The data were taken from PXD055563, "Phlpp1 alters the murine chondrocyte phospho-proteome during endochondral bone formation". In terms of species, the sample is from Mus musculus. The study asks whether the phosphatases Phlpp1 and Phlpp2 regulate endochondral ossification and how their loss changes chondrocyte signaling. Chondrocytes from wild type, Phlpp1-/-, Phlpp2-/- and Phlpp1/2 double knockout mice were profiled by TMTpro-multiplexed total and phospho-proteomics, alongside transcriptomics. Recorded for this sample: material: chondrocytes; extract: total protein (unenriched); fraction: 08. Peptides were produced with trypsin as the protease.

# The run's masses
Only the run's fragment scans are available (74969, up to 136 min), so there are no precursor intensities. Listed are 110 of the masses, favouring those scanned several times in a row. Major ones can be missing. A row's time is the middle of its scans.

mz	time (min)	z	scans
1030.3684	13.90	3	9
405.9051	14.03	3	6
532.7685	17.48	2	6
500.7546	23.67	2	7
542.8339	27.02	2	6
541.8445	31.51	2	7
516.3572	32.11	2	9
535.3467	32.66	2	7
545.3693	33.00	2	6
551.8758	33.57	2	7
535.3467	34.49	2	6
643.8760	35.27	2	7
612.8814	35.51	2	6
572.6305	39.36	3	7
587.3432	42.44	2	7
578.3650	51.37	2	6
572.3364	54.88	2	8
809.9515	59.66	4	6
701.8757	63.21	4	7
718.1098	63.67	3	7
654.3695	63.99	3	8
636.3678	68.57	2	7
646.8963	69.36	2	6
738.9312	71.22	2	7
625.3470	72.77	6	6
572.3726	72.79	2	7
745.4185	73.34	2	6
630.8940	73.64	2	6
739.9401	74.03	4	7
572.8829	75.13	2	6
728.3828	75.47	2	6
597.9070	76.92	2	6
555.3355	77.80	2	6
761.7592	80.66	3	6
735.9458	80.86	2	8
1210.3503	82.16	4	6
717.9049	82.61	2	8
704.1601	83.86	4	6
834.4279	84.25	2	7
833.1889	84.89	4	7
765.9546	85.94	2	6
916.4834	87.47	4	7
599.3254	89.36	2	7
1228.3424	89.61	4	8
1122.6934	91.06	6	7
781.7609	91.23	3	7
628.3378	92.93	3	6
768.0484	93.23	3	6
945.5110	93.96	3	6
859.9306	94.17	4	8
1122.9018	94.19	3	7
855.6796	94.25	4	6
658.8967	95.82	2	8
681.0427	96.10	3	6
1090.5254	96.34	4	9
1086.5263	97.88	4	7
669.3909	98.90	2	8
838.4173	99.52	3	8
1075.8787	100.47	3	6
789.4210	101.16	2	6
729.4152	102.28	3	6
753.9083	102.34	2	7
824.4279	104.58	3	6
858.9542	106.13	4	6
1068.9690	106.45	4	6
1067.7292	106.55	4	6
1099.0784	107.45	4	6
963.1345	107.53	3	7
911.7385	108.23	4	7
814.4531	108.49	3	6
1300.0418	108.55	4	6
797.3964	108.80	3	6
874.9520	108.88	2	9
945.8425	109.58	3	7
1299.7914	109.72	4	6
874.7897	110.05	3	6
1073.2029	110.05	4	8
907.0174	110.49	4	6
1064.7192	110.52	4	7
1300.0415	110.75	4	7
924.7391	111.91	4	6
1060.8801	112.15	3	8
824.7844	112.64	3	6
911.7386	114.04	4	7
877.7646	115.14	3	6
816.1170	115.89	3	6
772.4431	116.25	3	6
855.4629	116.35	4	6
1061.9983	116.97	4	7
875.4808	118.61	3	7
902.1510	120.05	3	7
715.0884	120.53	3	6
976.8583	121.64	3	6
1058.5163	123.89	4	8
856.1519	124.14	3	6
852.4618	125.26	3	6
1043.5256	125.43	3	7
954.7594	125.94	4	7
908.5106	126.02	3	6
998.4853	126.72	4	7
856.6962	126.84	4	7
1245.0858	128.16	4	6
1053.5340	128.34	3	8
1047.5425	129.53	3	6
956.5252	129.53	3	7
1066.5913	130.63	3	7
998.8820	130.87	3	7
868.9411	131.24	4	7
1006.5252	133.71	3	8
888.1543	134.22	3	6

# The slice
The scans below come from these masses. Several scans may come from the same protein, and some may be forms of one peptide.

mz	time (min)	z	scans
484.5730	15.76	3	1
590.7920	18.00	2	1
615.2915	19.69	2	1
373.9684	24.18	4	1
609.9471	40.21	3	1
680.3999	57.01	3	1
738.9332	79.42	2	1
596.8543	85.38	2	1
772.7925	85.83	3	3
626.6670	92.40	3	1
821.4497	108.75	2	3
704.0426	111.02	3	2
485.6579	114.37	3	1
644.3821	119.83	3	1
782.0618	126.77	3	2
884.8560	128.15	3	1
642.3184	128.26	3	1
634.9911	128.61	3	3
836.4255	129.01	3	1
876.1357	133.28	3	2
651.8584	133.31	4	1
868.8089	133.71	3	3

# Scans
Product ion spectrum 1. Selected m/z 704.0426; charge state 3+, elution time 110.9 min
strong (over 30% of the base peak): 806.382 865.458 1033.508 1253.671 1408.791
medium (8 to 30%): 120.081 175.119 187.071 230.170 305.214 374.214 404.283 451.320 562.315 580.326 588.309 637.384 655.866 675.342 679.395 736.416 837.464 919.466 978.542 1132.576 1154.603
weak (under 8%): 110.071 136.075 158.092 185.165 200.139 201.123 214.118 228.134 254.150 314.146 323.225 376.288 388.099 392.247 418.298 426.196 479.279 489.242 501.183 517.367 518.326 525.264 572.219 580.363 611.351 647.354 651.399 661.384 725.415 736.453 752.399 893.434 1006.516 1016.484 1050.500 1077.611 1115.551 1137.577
Labelled peaks:
| m/z | ion |
|---|---|
| 175.119 | y1 +R |
| 374.214 | y3 +AQ |
| 489.242 | y4 +D |
| 588.309 | y5 +V |
| 675.342 | y6 +S |
| 806.382 | y7 +M |
| 919.466 | y8 +L |
| 1033.508 | y9 +N |
| 1132.576 | y10 +V |
| 392.247 | b1 +(tmtpro)-S |
| 479.279 | b2 +S |
| 580.326 | b3 +T |
| 679.395 | b4 +V |
| 736.416 | b5 +G |
| 865.458 | b6 +E |
| 978.542 | b7 +I |
| 1077.611 | b8 +V |
| 158.092 | y1-NH3 |
| 1016.484 | y9-NH3 |
| 1115.551 | y10-NH3 |
| 562.315 | b3-H2O |
| 661.384 | b4-H2O |
| 651.399 | a4 |
| 837.464 | a6 |
| 187.071 | int GE |
| 200.139 | int NL-CO |
| 201.123 | int TV |
| 214.118 | int VN |
| 228.134 | int NL |
| 305.214 | tag ion |
Best match: (tmtpro)-SSTVGEIVNLMSVDAQR
Estimated probability: 0.99
From: Multidrug resistance-associated protein 1 (Abcc1, O35379)

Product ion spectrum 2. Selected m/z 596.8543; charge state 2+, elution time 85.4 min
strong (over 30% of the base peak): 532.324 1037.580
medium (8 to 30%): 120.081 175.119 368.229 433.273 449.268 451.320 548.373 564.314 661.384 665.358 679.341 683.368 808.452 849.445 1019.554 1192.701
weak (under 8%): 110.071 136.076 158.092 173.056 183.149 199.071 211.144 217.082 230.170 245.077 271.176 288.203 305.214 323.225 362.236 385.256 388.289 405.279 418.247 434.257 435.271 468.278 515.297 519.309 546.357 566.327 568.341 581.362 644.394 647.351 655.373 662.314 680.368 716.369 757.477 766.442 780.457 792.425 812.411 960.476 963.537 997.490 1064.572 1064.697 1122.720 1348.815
Labelled peaks:
| m/z | ion |
|---|---|
| 175.119 | y1 +R |
| 288.203 | y2 +L |
| 385.256 | y3 +P |
| 532.324 | y4 +F |
| 647.351 | y5 +D |
| 433.273 | b1 +(tmtpro)-Q |
| 546.357 | b2 +I |
| 661.384 | b3 +D |
| 808.452 | b4 +F |
| 158.092 | y1-NH3 |
| 271.176 | y2-NH3 |
| 368.229 | y3-NH3 |
| 515.297 | y4-NH3 |
| 405.279 | a1 |
| 780.457 | a4 |
| 1192.701 | precursor |
| 120.081 | imm. F |
| 305.214 | tag ion |
Best match: (tmtpro)-QIDFPLR
Estimated probability: 0.99
From: Insulin-like growth factor 2 mRNA-binding protein 2 (Igf2bp2, Q5SF07)

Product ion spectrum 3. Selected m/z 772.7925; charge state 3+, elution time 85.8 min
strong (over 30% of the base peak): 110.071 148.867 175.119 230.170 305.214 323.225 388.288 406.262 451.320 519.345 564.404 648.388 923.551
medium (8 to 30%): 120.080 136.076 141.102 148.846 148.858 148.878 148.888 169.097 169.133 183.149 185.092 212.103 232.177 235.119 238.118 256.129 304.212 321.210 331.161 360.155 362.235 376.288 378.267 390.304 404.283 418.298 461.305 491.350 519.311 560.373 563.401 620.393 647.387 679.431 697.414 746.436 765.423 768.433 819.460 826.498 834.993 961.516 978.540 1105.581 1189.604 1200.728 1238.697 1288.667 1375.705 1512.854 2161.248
Labelled peaks:
| m/z | ion |
|---|---|
| 451.320 | y1 +K(tmtpro) |
| 564.404 | y2 +L |
| 679.431 | y3 +D |
| 826.498 | y4 +F |
| 923.551 | y5 +P |
| 834.993 | y9^2 |
| 406.262 | b1 +(tmtpro)-T |
| 519.345 | b2 +L |
| 648.388 | b3 +E |
| 961.516 | b6 +PSE |
| 697.414 | b7^2 +K(tmtpro) |
| 378.267 | a1 |
| 491.350 | a2 |
| 620.393 | a3 |
| 360.155 | int PFD |
| 746.436 | int PSEK(tmtpro) |
| 120.080 | imm. F |
| 305.214 | tag ion |
Best match: (tmtpro)-TLEPSEK(tmtpro)PFDLK(tmtpro)
Estimated probability: 0.99
From: Coatomer subunit gamma-1 (Copg1, Q9QZE5)

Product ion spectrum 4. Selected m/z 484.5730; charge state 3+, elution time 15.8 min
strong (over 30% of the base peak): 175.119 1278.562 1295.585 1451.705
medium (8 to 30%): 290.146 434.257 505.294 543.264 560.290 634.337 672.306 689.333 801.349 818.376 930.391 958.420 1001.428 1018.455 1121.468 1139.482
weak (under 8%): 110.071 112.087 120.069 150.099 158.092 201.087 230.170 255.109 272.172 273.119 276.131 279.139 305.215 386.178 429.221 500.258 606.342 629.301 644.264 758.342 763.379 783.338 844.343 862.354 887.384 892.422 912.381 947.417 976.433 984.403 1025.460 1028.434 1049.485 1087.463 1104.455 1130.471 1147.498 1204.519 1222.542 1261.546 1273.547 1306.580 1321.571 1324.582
Labelled peaks:
| m/z | ion |
|---|---|
| 175.119 | y1 +R |
| 290.146 | y2 +D |
| 560.290 | y4 +NR |
| 689.333 | y5 +E |
| 818.376 | y6 +E |
| 947.417 | y7 +E |
| 1018.455 | y8 +A |
| 434.257 | b1 +(tmtpro)-E |
| 505.294 | b2 +A |
| 634.337 | b3 +E |
| 763.379 | b4 +E |
| 892.422 | b5 +E |
| 158.092 | y1-NH3 |
| 273.119 | y2-NH3 |
| 429.221 | y3-NH3 |
| 543.264 | y4-NH3 |
| 672.306 | y5-NH3 |
| 801.349 | y6-NH3 |
| 930.391 | y7-NH3 |
| 1001.428 | y8-NH3 |
| 606.342 | a3 |
| 1451.705 | precursor |
| 201.087 | int AE |
| 386.178 | int NRD |
| 112.087 | imm. R-NH3 |
| 305.215 | tag ion |
Best match: (tmtpro)-EAEEENRDR
Estimated probability: 0.99
From: Ribosome biogenesis protein BRX1 homolog (Brix1, Q9DCA5)

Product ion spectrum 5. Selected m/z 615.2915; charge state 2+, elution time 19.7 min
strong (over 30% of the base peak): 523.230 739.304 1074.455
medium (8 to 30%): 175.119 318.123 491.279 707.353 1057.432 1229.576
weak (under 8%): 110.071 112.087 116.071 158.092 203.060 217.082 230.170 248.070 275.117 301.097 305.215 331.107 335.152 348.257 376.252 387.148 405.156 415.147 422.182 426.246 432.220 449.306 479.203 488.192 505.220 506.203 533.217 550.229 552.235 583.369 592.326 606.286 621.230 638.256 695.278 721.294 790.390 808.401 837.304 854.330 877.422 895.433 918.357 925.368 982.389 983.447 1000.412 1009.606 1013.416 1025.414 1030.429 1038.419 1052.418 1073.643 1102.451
Labelled peaks:
| m/z | ion |
|---|---|
| 175.119 | y1 +R |
| 335.152 | y2 +C(cam) |
| 422.182 | y3 +S |
| 523.230 | y4 +T |
| 638.256 | y5 +D |
| 739.304 | y6 +T |
| 854.330 | y7 +D |
| 376.252 | b1 +(tmtpro)-A |
| 491.279 | b2 +D |
| 592.326 | b3 +T |
| 707.353 | b4 +D |
| 808.401 | b5 +T |
| 895.433 | b6 +S |
| 158.092 | y1-NH3 |
| 318.123 | y2-NH3 |
| 405.156 | y3-NH3 |
| 505.220 | y4-H2O |
| 506.203 | y4-NH3 |
| 621.230 | y5-NH3 |
| 721.294 | y6-H2O |
| 837.304 | y7-NH3 |
| 790.390 | b5-H2O |
| 877.422 | b6-H2O |
| 348.257 | a1 |
| 606.286 | precursor-H2O^2 |
| 1229.576 | precursor |
| 217.082 | int DT |
| 248.070 | int SC(cam) |
| 112.087 | imm. R-NH3 |
| 305.215 | tag ion |
Best match: (tmtpro)-ADTDTSC(cam)R
Estimated probability: 0.99
From: IQ motif and SEC7 domain-containing protein 1 (Iqsec1, Q8R0S2)

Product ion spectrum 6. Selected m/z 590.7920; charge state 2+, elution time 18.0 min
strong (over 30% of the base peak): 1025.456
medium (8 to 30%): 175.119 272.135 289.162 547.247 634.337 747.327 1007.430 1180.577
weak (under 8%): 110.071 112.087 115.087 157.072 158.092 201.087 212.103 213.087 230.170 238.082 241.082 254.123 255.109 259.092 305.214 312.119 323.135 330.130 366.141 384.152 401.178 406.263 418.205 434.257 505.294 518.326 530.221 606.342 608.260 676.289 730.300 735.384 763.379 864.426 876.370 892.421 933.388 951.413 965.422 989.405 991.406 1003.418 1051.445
Compared with scan 4, the neutral mass is about 271.13 Da lighter. The peaks in common include that scan's b1, b2, b3, b4, b5 and y1. Moved by the same mass: that scan's y4 to 289.162 (y2 here), y5 to 418.205 (y3 here), y6 to 547.247 (y4 here), y7 to 676.289 (y5 here), y8 to 747.327 (y6 here).
Labelled peaks:
| m/z | ion |
|---|---|
| 175.119 | y1 +R |
| 289.162 | y2 +N |
| 418.205 | y3 +E |
| 547.247 | y4 +E |
| 676.289 | y5 +E |
| 747.327 | y6 +A |
| 434.257 | b1 +(tmtpro)-E |
| 505.294 | b2 +A |
| 634.337 | b3 +E |
| 763.379 | b4 +E |
| 892.421 | b5 +E |
| 158.092 | y1-NH3 |
| 272.135 | y2-NH3 |
| 401.178 | y3-NH3 |
| 530.221 | y4-NH3 |
| 730.300 | y6-NH3 |
| 406.263 | a1 |
| 606.342 | a3 |
| 735.384 | a4 |
| 864.426 | a5 |
| 1180.577 | precursor |
| 312.119 | int AEE-H2O |
| 330.130 | int AEE |
| 112.087 | imm. R-NH3 |
| 305.214 | tag ion |
Best match: (tmtpro)-EAEEENR
Estimated probability: 0.99
From: Ribosome biogenesis protein BRX1 homolog (Brix1, Q9DCA5) (or a close relative)

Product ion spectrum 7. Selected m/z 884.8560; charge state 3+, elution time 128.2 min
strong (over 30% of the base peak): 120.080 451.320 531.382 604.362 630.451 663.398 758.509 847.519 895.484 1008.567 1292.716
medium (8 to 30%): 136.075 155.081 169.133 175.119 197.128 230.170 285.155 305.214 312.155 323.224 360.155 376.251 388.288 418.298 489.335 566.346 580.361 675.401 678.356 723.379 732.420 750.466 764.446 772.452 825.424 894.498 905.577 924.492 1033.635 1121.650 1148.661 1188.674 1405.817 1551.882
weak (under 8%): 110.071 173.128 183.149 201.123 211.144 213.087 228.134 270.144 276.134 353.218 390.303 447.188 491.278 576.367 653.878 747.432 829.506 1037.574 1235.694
Labelled peaks:
| m/z | ion |
|---|---|
| 451.320 | y1 +K(tmtpro) |
| 580.361 | y2 +E |
| 750.466 | y4 +GL |
| 847.519 | y5 +P |
| 376.251 | b1 +(tmtpro)-A |
| 489.335 | b2 +L |
| 604.362 | b3 +N(deam) |
| 675.401 | b4 +A |
| 732.420 | b5 +G |
| 895.484 | b6 +Y |
| 1008.567 | b7 +I |
| 1121.650 | b8 +L |
| 1235.694 | b9 +N |
| 1292.716 | b10 +G |
| 829.506 | y5-H2O |
| 576.367 | a3 |
| 155.081 | int PG |
| 173.128 | int TV-CO |
| 183.149 | int IP-CO |
| 201.123 | int TV |
| 211.144 | int IP |
| 228.134 | int LN |
| 285.155 | int LNG |
| 136.075 | imm. Y |
| 305.214 | tag ion |
Best match: (tmtpro)-ALN(deam)AGYILNGLTVSIPGLEK(tmtpro)
Estimated probability: 0.99
From: Coatomer subunit gamma-1 (Copg1, Q9QZE5)

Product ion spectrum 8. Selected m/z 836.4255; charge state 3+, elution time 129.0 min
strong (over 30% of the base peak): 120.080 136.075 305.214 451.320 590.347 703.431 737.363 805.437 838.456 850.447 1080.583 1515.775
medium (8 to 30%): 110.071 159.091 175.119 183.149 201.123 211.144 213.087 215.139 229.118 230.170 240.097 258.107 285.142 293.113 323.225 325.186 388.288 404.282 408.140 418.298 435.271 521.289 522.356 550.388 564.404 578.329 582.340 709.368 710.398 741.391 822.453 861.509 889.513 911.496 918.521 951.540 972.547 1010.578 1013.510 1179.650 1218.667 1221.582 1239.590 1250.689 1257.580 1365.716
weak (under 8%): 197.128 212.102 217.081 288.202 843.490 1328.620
Labelled peaks:
| m/z | ion |
|---|---|
| 175.119 | y1 +R |
| 288.202 | y2 +I |
| 435.271 | y3 +F |
| 582.340 | y4 +F |
| 710.398 | y5 +Q |
| 838.456 | y6 +Q |
| 951.540 | y7 +L |
| 1080.583 | y8 +E |
| 1179.650 | y9 +V |
| 1250.689 | y10 +A |
| 1365.716 | y11 +D |
| 521.289 | b2 +(tmtpro)-TD |
| 737.363 | b4 +SE |
| 850.447 | b5 +I |
| 1013.510 | b6 +Y |
| 1257.580 | b8 +ED |
| 1328.620 | b9 +A |
| 709.368 | a4 |
| 822.453 | a5 |
| 201.123 | int VE-CO |
| 217.081 | int SE |
| 229.118 | int VE |
| 293.113 | int YE |
| 408.140 | int YED |
| 120.080 | imm. F |
| 136.075 | imm. Y |
| 305.214 | tag ion |
Best match: (tmtpro)-TDSEIYEDAVELQQFFIR
Estimated probability: 0.99
From: Protein polybromo-1 (Pbrm1, Q8BSQ9)

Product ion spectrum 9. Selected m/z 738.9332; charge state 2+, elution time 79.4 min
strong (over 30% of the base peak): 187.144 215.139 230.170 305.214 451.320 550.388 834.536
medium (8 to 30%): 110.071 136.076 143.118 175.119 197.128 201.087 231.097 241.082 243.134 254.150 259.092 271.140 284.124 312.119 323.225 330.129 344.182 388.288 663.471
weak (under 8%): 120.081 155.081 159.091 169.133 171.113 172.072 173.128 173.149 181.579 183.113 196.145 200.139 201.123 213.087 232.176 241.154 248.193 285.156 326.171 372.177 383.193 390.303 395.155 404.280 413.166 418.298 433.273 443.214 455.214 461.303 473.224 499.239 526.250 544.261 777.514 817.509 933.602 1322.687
Labelled peaks:
| m/z | ion |
|---|---|
| 451.320 | y1 +K(tmtpro) |
| 550.388 | y2 +V |
| 663.471 | y3 +I |
| 777.514 | y4 +N |
| 834.536 | y5 +G |
| 933.602 | y6 +V |
| 215.139 | b2 +TL |
| 344.182 | b3 +E |
| 473.224 | b4 +E |
| 544.261 | b5 +A |
| 817.509 | y5-NH3 |
| 197.128 | b2-H2O |
| 326.171 | b3-H2O |
| 455.214 | b4-H2O |
| 526.250 | b5-H2O |
| 187.144 | a2 |
| 143.118 | int AV-CO |
| 171.113 | int AV |
| 172.072 | int GN |
| 201.087 | int EA |
| 231.097 | int EE-CO |
| 241.082 | int EE-H2O |
| 243.134 | int LE |
| 259.092 | int EE |
| 271.140 | int VGN |
| 285.156 | int GNI |
| 312.119 | int EEA-H2O |
| 330.129 | int EEA |
| 372.177 | int LEE |
| 443.214 | int LEEA |
| 305.214 | tag ion |
Best match: TLEEAVGNIVK(tmtpro)
Estimated probability: 0.99
From: Coatomer subunit gamma-1 (Copg1, Q9QZE5)

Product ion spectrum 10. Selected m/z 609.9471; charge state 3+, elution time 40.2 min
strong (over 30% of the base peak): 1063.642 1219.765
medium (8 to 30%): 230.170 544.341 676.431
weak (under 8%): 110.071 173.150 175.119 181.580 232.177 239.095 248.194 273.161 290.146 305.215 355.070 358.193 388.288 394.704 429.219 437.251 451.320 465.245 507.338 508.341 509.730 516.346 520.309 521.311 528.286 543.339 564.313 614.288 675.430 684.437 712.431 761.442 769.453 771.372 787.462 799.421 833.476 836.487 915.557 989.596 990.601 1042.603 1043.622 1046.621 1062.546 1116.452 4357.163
Labelled peaks:
| m/z | ion |
|---|---|
| 175.119 | y1 +R |
| 290.146 | y2 +D |
| 273.161 | y4^2 +VR |
| 394.704 | y6^2 +NE |
| 509.730 | y8^2 +DD |
| 465.245 | b1 +(tmtpro)-C(cam) |
| 564.313 | b2 +V |
| 429.219 | y3-NH3 |
| 528.286 | y4-NH3 |
| 771.372 | y6-NH3 |
| 1116.452 | y9-NH3 |
| 437.251 | a1 |
| 305.215 | tag ion |
Best match: (tmtpro)-C(cam)VMDDDNEVRDR
Estimated probability: 0.90
From: Coatomer subunit gamma-1 (Copg1, Q9QZE5)

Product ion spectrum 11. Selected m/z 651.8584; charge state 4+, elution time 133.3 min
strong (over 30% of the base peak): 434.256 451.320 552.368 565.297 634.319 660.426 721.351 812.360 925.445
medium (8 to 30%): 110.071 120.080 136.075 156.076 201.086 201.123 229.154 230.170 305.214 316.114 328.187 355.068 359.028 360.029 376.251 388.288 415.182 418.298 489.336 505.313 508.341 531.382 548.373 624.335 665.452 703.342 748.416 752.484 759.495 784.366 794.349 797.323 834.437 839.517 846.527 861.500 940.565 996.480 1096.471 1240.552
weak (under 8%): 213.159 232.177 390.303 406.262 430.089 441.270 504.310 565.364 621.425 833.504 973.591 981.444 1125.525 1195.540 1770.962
Labelled peaks:
| m/z | ion |
|---|---|
| 451.320 | y1 +K(tmtpro) |
| 552.368 | y2 +T |
| 665.452 | y3 +L |
| 752.484 | y4 +S |
| 839.517 | y5 +S |
| 940.565 | y6 +T |
| 434.256 | b1 +(tmtpro)-E |
| 565.297 | b2 +M |
| 812.360 | b4 +SC(cam) |
| 925.445 | b5 +I |
| 996.480 | b6 +A |
| 1125.525 | b7 +E |
| 1240.552 | b8 +D |
| 634.319 | b3-H2O |
| 794.349 | b4-H2O |
| 406.262 | a1 |
| 624.335 | a3 |
| 784.366 | a4 |
| 201.086 | int AE |
| 201.123 | int VT |
| 213.159 | int VI |
| 316.114 | int AED |
| 328.187 | int DVI |
| 415.182 | int AEDV |
| 441.270 | int DVII |
| 305.214 | tag ion |
Best match: (tmtpro)-EMSC(cam)IAEDVIIVTSSLTK(tmtpro)
Estimated probability: 0.99
From: Coatomer subunit gamma-1 (Copg1, Q9QZE5)

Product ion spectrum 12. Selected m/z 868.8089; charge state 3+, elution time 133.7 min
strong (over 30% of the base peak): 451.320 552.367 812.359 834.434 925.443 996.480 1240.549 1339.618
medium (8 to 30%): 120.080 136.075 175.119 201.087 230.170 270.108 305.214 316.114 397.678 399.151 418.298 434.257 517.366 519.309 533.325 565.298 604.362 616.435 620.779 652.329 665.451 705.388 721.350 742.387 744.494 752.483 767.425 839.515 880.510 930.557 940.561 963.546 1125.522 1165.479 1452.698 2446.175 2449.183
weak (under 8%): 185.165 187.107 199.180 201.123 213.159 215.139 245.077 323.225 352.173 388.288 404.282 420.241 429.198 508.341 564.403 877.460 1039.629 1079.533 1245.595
Same neutral mass as scan 11, in a different charge state and at about the same time. Shared peaks include that scan's b7, b8, y1, y2, y3, y4, y5 and y6.
Labelled peaks:
| m/z | ion |
|---|---|
| 451.320 | y1 +K(tmtpro) |
| 552.367 | y2 +T |
| 665.451 | y3 +L |
| 752.483 | y4 +S |
| 839.515 | y5 +S |
| 940.561 | y6 +T |
| 1039.629 | y7 +V |
| 434.257 | b1 +(tmtpro)-E |
| 565.298 | b2 +M |
| 652.329 | b3 +S |
| 812.359 | b4 +C(cam) |
| 925.443 | b5 +I |
| 996.480 | b6 +A |
| 1125.522 | b7 +E |
| 1240.549 | b8 +D |
| 1339.618 | b9 +V |
| 1452.698 | b10 +I |
| 185.165 | int VI-CO |
| 201.087 | int AE |
| 201.123 | int VT |
| 213.159 | int VI |
| 215.139 | int LT |
| 245.077 | int ED |
| 316.114 | int AED |
| 429.198 | int IAED |
| 305.214 | tag ion |
Best match: (tmtpro)-EMSC(cam)IAEDVIIVTSSLTK(tmtpro)
Estimated probability: 0.99
From: Coatomer subunit gamma-1 (Copg1, Q9QZE5)
Likely co-fragmented peptide: (tmtpro)-AVEYLTLSSVASTDVLATVLEEMPPFPER (4+, m/z 867.96): y1 175.119, b3 604.362, y6 742.387, b4 767.425, b5 880.510

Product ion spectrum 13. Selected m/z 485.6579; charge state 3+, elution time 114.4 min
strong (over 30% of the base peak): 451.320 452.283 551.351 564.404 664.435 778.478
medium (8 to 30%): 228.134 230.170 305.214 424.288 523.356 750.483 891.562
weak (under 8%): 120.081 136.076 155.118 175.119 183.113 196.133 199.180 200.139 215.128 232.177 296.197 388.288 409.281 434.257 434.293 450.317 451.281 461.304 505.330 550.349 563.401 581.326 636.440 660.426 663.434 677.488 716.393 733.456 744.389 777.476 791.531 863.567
Labelled peaks:
| m/z | ion |
|---|---|
| 451.320 | y1 +K(tmtpro) |
| 564.404 | y2 +I |
| 677.488 | y3 +L |
| 791.531 | y4 +N |
| 452.283 | b1 +(tmtpro)-F |
| 551.351 | b2 +V |
| 664.435 | b3 +L |
| 778.478 | b4 +N |
| 891.562 | b5 +L |
| 434.293 | y1-NH3 |
| 424.288 | a1 |
| 523.356 | a2 |
| 636.440 | a3 |
| 750.483 | a4 |
| 863.567 | a5 |
| 200.139 | int LN-CO |
| 228.134 | int LN |
| 120.081 | imm. F |
| 305.214 | tag ion |
Best match: (tmtpro)-FVLNLIK(tmtpro)
Estimated probability: 0.99
From: Ribosome biogenesis protein BRX1 homolog (Brix1, Q9DCA5)

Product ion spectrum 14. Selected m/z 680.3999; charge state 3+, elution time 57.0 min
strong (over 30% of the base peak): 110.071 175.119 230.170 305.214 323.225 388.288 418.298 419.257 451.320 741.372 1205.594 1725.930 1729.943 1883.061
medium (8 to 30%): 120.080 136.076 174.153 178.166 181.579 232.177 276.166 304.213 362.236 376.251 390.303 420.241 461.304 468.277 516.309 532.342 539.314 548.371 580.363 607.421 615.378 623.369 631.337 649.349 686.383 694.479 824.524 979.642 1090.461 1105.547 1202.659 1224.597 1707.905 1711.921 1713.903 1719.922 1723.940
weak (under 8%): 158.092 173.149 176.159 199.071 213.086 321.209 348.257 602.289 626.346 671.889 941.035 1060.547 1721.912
Labelled peaks:
| m/z | ion |
|---|---|
| 451.320 | y1 +K(tmtpro) |
| 580.363 | y2 +E |
| 1060.547 | y6 |
| 418.298 | b1 +(tmtpro)-L |
| 979.642 | b3 +K(tmtpro)E |
| 615.378 | b5^2 +YS |
| 390.303 | a1 |
| 136.076 | imm. Y |
| 305.214 | tag ion |
Best match: (tmtpro)-LK(tmtpro)EYSETEK(tmtpro)
Estimated probability: 0.98
From: Multidrug resistance-associated protein 1 (Abcc1, O35379)

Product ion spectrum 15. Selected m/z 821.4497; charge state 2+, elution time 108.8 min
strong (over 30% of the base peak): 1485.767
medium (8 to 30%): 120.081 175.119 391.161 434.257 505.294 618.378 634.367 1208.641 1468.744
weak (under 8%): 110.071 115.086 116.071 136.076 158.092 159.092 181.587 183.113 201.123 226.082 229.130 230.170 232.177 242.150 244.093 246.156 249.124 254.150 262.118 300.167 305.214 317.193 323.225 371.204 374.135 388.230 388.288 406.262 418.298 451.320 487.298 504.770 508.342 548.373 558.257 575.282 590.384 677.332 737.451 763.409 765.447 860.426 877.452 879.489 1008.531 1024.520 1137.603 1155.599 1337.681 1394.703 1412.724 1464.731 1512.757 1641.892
Labelled peaks:
| m/z | ion |
|---|---|
| 175.119 | y1 +R |
| 246.156 | y2 +A |
| 317.193 | y3 +A |
| 388.230 | y4 +A |
| 487.298 | y5 +V |
| 634.367 | y6 +F |
| 763.409 | y7 +E |
| 877.452 | y8 +N |
| 1024.520 | y9 +F |
| 1137.603 | y10 +L |
| 1208.641 | y11 +A |
| 434.257 | b1 +(tmtpro)-E |
| 505.294 | b2 +A |
| 618.378 | b3 +L |
| 765.447 | b4 +F |
| 879.489 | b5 +N |
| 1008.531 | b6 +E |
| 1155.599 | b7 +F |
| 158.092 | y1-NH3 |
| 229.130 | y2-NH3 |
| 300.167 | y3-NH3 |
| 371.204 | y4-NH3 |
| 860.426 | y8-NH3 |
| 406.262 | a1 |
| 590.384 | a3 |
| 737.451 | a4 |
| 1641.892 | precursor |
| 226.082 | int NE-H2O |
| 242.150 | int VAA |
| 244.093 | int NE |
| 262.118 | int FN |
| 391.161 | int FNE |
| 120.081 | imm. F |
| 305.214 | tag ion |
Best match: (tmtpro)-EALFNEFVAAAR
Estimated probability: 0.99
From: Transcription elongation regulator 1 (Tcerg1, Q8CGF7)

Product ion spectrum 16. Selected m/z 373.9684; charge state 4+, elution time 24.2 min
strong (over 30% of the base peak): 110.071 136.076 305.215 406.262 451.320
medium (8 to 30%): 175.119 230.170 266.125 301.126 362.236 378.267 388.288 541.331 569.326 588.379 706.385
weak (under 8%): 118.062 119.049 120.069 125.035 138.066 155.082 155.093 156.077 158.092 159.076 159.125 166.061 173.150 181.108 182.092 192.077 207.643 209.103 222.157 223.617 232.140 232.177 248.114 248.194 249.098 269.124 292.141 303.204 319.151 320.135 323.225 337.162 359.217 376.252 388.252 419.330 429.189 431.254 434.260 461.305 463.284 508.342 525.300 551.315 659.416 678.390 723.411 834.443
Labelled peaks:
| m/z | ion |
|---|---|
| 451.320 | y1 +K(tmtpro) |
| 588.379 | y2 +H |
| 659.416 | y3 +A |
| 406.262 | b1 +(tmtpro)-T |
| 569.326 | b2 +Y |
| 706.385 | b3 +H |
| 834.443 | b4 +Q |
| 551.315 | b2-H2O |
| 378.267 | a1 |
| 541.331 | a2 |
| 678.390 | a3 |
| 181.108 | int AH-CO |
| 209.103 | int AH |
| 266.125 | int HQ |
| 337.162 | int HQA |
| 429.189 | int YHQ |
| 110.071 | imm. H |
| 136.076 | imm. Y |
| 305.215 | tag ion |
Best match: (tmtpro)-TYHQAHK(tmtpro)
Estimated probability: 0.99
From: Thymocyte nuclear protein 1 (Thyn1, Q91YJ3)

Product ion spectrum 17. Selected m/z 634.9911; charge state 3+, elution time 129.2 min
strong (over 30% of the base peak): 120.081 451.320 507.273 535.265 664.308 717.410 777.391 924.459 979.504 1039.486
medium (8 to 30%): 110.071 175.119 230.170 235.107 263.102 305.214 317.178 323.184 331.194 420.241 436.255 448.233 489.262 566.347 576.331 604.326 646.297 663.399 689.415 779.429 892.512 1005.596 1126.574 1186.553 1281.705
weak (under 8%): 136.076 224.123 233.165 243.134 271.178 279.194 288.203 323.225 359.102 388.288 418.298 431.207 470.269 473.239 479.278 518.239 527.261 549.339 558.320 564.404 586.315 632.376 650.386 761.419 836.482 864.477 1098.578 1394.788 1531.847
Labelled peaks:
| m/z | ion |
|---|---|
| 175.119 | y1 +R |
| 288.203 | y2 +L |
| 448.233 | y3 +C(cam) |
| 535.265 | y4 +S |
| 664.308 | y5 +E |
| 777.391 | y6 +I |
| 924.459 | y7 +F |
| 1039.486 | y8 +D |
| 1186.553 | y9 +F |
| 420.241 | b1 +(tmtpro)-D |
| 507.273 | b2 +S |
| 604.326 | b3 +P |
| 717.410 | b4 +L |
| 864.477 | b5 +F |
| 979.504 | b6 +D |
| 1126.574 | b7 +F |
| 271.178 | y2-NH3 |
| 431.207 | y3-NH3 |
| 518.239 | y4-NH3 |
| 646.297 | y5-H2O |
| 489.262 | b2-H2O |
| 586.315 | b3-H2O |
| 479.278 | a2 |
| 576.331 | a3 |
| 689.415 | a4 |
| 836.482 | a5 |
| 1098.578 | a7 |
| 235.107 | int FD-CO |
| 243.134 | int IE |
| 263.102 | int FD |
| 473.239 | int PLFD |
| 120.081 | imm. F |
| 305.214 | tag ion |
Best match: (tmtpro)-DSPLFDFIESC(cam)LR
Estimated probability: 0.99
From: Coatomer subunit gamma-1 (Copg1, Q9QZE5)

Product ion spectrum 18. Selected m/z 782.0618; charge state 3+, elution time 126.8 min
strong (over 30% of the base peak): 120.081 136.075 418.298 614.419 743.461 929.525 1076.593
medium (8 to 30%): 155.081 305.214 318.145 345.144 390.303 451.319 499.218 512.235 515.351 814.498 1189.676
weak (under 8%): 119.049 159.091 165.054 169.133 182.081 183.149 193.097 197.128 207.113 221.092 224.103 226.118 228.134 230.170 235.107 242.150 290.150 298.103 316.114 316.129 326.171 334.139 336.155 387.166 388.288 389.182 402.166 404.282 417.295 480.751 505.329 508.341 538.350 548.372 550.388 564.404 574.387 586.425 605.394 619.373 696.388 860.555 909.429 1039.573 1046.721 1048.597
Labelled peaks:
| m/z | ion |
|---|---|
| 182.081 | y1 +Y |
| 345.144 | y2 +Y |
| 402.166 | y3 +G |
| 499.218 | y4 +P |
| 418.298 | b1 +(tmtpro)-I |
| 515.351 | b2 +P |
| 614.419 | b3 +V |
| 743.461 | b4 +E |
| 814.498 | b5 +A |
| 929.525 | b6 +D |
| 1076.593 | b7 +F |
| 1189.676 | b8 +L |
| 390.303 | a1 |
| 586.425 | a3 |
| 1048.597 | a7 |
| 155.081 | int PG |
| 169.133 | int PV-CO |
| 193.097 | int GY-CO |
| 197.128 | int PV |
| 207.113 | int YA-CO |
| 221.092 | int GY |
| 226.118 | int APG |
| 235.107 | int YA |
| 298.103 | int EAD-H2O |
| 316.114 | int EAD |
| 318.145 | int PGY |
| 326.171 | int PVE |
| 334.139 | int ADF |
| 389.182 | int APGY |
| 512.235 | int PVEAD |
| 120.081 | imm. F |
| 136.075 | imm. Y |
| 305.214 | tag ion |
Best match: (tmtpro)-IPVEADFLYAYSTAPGYY
Estimated probability: 0.99
From: Caspase-3 (Casp3, P70677)

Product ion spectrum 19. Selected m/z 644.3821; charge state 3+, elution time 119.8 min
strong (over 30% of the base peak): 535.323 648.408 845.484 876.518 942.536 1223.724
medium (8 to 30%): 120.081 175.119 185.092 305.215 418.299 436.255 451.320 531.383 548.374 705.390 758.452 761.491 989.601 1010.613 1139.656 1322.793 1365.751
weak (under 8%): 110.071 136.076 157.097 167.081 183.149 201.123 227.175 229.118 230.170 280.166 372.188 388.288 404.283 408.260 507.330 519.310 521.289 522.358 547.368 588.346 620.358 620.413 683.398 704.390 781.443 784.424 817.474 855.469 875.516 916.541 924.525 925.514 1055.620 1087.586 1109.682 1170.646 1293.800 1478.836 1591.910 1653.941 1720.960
Labelled peaks:
| m/z | ion |
|---|---|
| 175.119 | y1 +R |
| 588.346 | y5 |
| 758.452 | y7 +IG |
| 845.484 | y8 +S |
| 942.536 | y9 +P |
| 1055.620 | y10 +L |
| 1170.646 | y11 +D |
| 436.255 | b1 +(tmtpro)-M |
| 535.323 | b2 +V |
| 648.408 | b3 +L |
| 761.491 | b4 +L |
| 876.518 | b5 +D |
| 989.601 | b6 +L |
| 924.525 | y9-H2O |
| 925.514 | y9-NH3 |
| 519.310 | y10-H2O^2 |
| 408.260 | a1 |
| 507.330 | a2 |
| 620.413 | a3 |
| 157.097 | int PS-CO |
| 167.081 | int PS-H2O |
| 185.092 | int PS |
| 201.123 | int SI |
| 227.175 | int LL |
| 229.118 | int LD |
| 372.188 | int GSQV |
| 305.215 | tag ion |
Best match: (tmtpro)-MVLLDLPSIGSQVVR
Estimated probability: 0.99
From: Vacuolar protein sorting-associated protein 53 homolog (Vps53, Q8CCB4)

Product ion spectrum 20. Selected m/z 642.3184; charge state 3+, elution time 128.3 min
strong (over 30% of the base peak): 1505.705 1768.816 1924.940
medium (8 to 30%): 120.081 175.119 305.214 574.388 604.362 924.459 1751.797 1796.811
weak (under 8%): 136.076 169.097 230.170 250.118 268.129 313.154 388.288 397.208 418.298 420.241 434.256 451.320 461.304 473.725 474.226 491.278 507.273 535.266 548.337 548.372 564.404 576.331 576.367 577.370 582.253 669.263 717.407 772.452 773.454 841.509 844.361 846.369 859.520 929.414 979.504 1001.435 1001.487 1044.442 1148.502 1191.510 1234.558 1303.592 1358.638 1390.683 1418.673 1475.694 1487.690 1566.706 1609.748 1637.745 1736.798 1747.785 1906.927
Compared with scan 17, the neutral mass is about 21.98 Da heavier. Shared peaks include scan 17's b1, b2, b4, y1, y4 and y7. Shifted by that mass: scan 17's b6 to 1001.487.
Labelled peaks:
| m/z | ion |
|---|---|
| 175.119 | y1 +R |
| 535.266 | y4 +SC(cam)L |
| 924.459 | y7 +FIE |
| 1418.673 | y11 |
| 1505.705 | y12 +S |
| 420.241 | b1 +(tmtpro)-D |
| 507.273 | b2 +S |
| 717.407 | b4 +PL |
| 1001.487 | b6 +FD(na) |
| 1390.683 | b9 +FIE |
| 1637.745 | b11 +SC(cam) |
| 1044.442 | y8-NH3 |
| 1191.510 | y9-NH3 |
| 1487.690 | y12-H2O |
| 576.331 | a3 |
| 1609.748 | a11 |
| 1924.940 | precursor |
| 120.081 | imm. F |
| 305.214 | tag ion |
Best match: (tmtpro)-DSPLFDFIESC(cam)LR with a sodium ion in place of a proton (+21.982 Da); the site is not settled
Estimated probability: 0.90
From: Coatomer subunit gamma-1 (Copg1, Q9QZE5)

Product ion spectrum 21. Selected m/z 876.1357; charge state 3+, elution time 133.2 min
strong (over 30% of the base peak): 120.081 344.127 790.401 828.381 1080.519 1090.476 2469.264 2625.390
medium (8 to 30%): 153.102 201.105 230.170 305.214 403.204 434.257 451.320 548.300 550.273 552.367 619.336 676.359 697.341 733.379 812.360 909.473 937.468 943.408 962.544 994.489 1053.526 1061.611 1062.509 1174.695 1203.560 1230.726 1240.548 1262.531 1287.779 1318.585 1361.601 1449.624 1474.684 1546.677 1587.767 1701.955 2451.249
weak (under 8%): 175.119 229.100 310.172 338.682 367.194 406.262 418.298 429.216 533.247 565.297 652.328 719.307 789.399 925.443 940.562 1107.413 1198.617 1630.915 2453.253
Relative to scan 12, the neutral mass is about 21.98 Da heavier. Shared peaks include that scan's b1, b2, b3, b4, b5, y1, y2 and y6. Moved by the same mass: that scan's b8 to 1262.531, b9 to 1361.601, b10 to 1474.684.
Labelled peaks:
| m/z | ion |
|---|---|
| 451.320 | y1 +K(tmtpro) |
| 552.367 | y2 +T |
| 940.562 | y6 |
| 1630.915 | y12 |
| 1701.955 | y13 +A |
| 434.257 | b1 +(tmtpro)-E |
| 565.297 | b2 +M |
| 652.328 | b3 +S |
| 812.360 | b4 +C(cam) |
| 925.443 | b5 +I |
| 1262.531 | b8 +AED(na) |
| 1361.601 | b9 +V |
| 1474.684 | b10 +I |
| 1587.767 | b11 +I |
| 406.262 | a1 |
| 305.214 | tag ion |
Best match: (tmtpro)-EMSC(cam)IAEDVIIVTSSLTK(tmtpro) with a sodium ion in place of a proton (+21.982 Da) (unlocalised)
Estimated probability: 0.90
From: Coatomer subunit gamma-1 (Copg1, Q9QZE5)

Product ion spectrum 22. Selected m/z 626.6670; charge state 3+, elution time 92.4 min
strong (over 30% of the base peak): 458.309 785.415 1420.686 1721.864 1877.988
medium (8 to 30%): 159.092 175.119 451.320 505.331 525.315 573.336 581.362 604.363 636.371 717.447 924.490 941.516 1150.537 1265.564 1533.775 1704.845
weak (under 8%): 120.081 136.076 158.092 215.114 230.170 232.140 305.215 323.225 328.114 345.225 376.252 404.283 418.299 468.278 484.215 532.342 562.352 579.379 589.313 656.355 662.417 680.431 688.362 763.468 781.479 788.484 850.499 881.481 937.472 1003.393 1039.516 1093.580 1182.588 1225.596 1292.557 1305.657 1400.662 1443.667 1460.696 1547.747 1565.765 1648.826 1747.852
Labelled peaks:
| m/z | ion |
|---|---|
| 175.119 | y1 +R |
| 232.140 | y2 +G |
| 345.225 | y3 +I |
| 458.309 | y4 +L |
| 573.336 | y5 +D |
| 688.362 | y6 +D |
| 785.415 | y7 +P |
| 941.516 | y8 +R |
| 1460.696 | y12 |
| 418.299 | b1 +(tmtpro)-L |
| 505.331 | b2 +S |
| 636.371 | b3 +M |
| 937.472 | b5 +WD |
| 1093.580 | b6 +R |
| 1305.657 | b8 +PD |
| 1420.686 | b9 +D |
| 1533.775 | b10 +L |
| 158.092 | y1-NH3 |
| 215.114 | y2-NH3 |
| 924.490 | y8-NH3 |
| 1039.516 | y9-NH3 |
| 1225.596 | y10-NH3 |
| 1443.667 | y12-NH3 |
| 1877.988 | precursor |
| 328.114 | int PDD |
| 484.215 | int DRPD |
| 159.092 | imm. W |
| 305.215 | tag ion |
Best match: (tmtpro)-LSMWDRPDDLIGR
Estimated probability: 0.99
From: Transcription elongation regulator 1 (Tcerg1, Q8CGF7)

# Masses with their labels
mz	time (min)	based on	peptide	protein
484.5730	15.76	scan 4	(tmtpro)-EAEEENRDR	Brix1
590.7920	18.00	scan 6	(tmtpro)-EAEEENR	Brix1 (or a close relative)
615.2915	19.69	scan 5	(tmtpro)-ADTDTSC(cam)R	Iqsec1
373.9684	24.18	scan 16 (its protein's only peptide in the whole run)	(tmtpro)-TYHQAHK(tmtpro)	Thyn1 (rests on one peptide)
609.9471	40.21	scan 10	(tmtpro)-C(cam)VMDDDNEVRDR	Copg1
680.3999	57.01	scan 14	(tmtpro)-LK(tmtpro)EYSETEK(tmtpro)	Abcc1
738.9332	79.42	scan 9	TLEEAVGNIVK(tmtpro)	Copg1
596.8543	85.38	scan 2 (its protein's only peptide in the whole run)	(tmtpro)-QIDFPLR	Igf2bp2 (rests on one peptide)
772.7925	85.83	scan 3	(tmtpro)-TLEPSEK(tmtpro)PFDLK(tmtpro)	Copg1
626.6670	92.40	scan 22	(tmtpro)-LSMWDRPDDLIGR	Tcerg1
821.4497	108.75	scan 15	(tmtpro)-EALFNEFVAAAR	Tcerg1
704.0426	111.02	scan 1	(tmtpro)-SSTVGEIVNLMSVDAQR	Abcc1
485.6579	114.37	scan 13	(tmtpro)-FVLNLIK(tmtpro)	Brix1
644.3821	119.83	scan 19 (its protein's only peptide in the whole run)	(tmtpro)-MVLLDLPSIGSQVVR	Vps53 (rests on one peptide)
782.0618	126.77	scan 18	(tmtpro)-IPVEADFLYAYSTAPGYY	Casp3
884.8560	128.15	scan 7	(tmtpro)-ALN(deam)AGYILNGLTVSIPGLEK(tmtpro)	Copg1
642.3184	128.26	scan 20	(tmtpro)-DSPLFDFIESC(cam)LR + a sodium ion in place of a proton (+21.982 Da) (site open)	Copg1
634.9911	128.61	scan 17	(tmtpro)-DSPLFDFIESC(cam)LR	Copg1
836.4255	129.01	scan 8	(tmtpro)-TDSEIYEDAVELQQFFIR	Pbrm1
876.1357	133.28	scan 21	(tmtpro)-EMSC(cam)IAEDVIIVTSSLTK(tmtpro), carrying a sodium ion in place of a proton (+21.982 Da) at an undetermined site	Copg1
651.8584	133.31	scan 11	(tmtpro)-EMSC(cam)IAEDVIIVTSSLTK(tmtpro)	Copg1
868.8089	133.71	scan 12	(tmtpro)-EMSC(cam)IAEDVIIVTSSLTK(tmtpro)	Copg1

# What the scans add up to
- Scans 1 and 14: 2 peptides of Multidrug resistance-associated protein 1 (Abcc1, O35379). These scans cover residues 418-434 and 1261-1269 of its 1528 residues.
- Scans 3, 7, 9, 10, 11, 12, 17, 20 and 21: 6 peptides of Coatomer subunit gamma-1 (Copg1, Q9QZE5). These scans cover residues 94-111, 248-260, 516-527, 541-560, 566-577 and 796-806 of its 874 residues.
- Scans 4, 6 and 13: 3 peptides of Ribosome biogenesis protein BRX1 homolog (Brix1, Q9DCA5). These scans cover residues 38-46 and 236-242 of its 353 residues. 1 of the peptides could also come from a close relative.
- Scans 15 and 22: 2 peptides of Transcription elongation regulator 1 (Tcerg1, Q8CGF7). These scans cover residues 555-567 and 772-783 of its 1100 residues.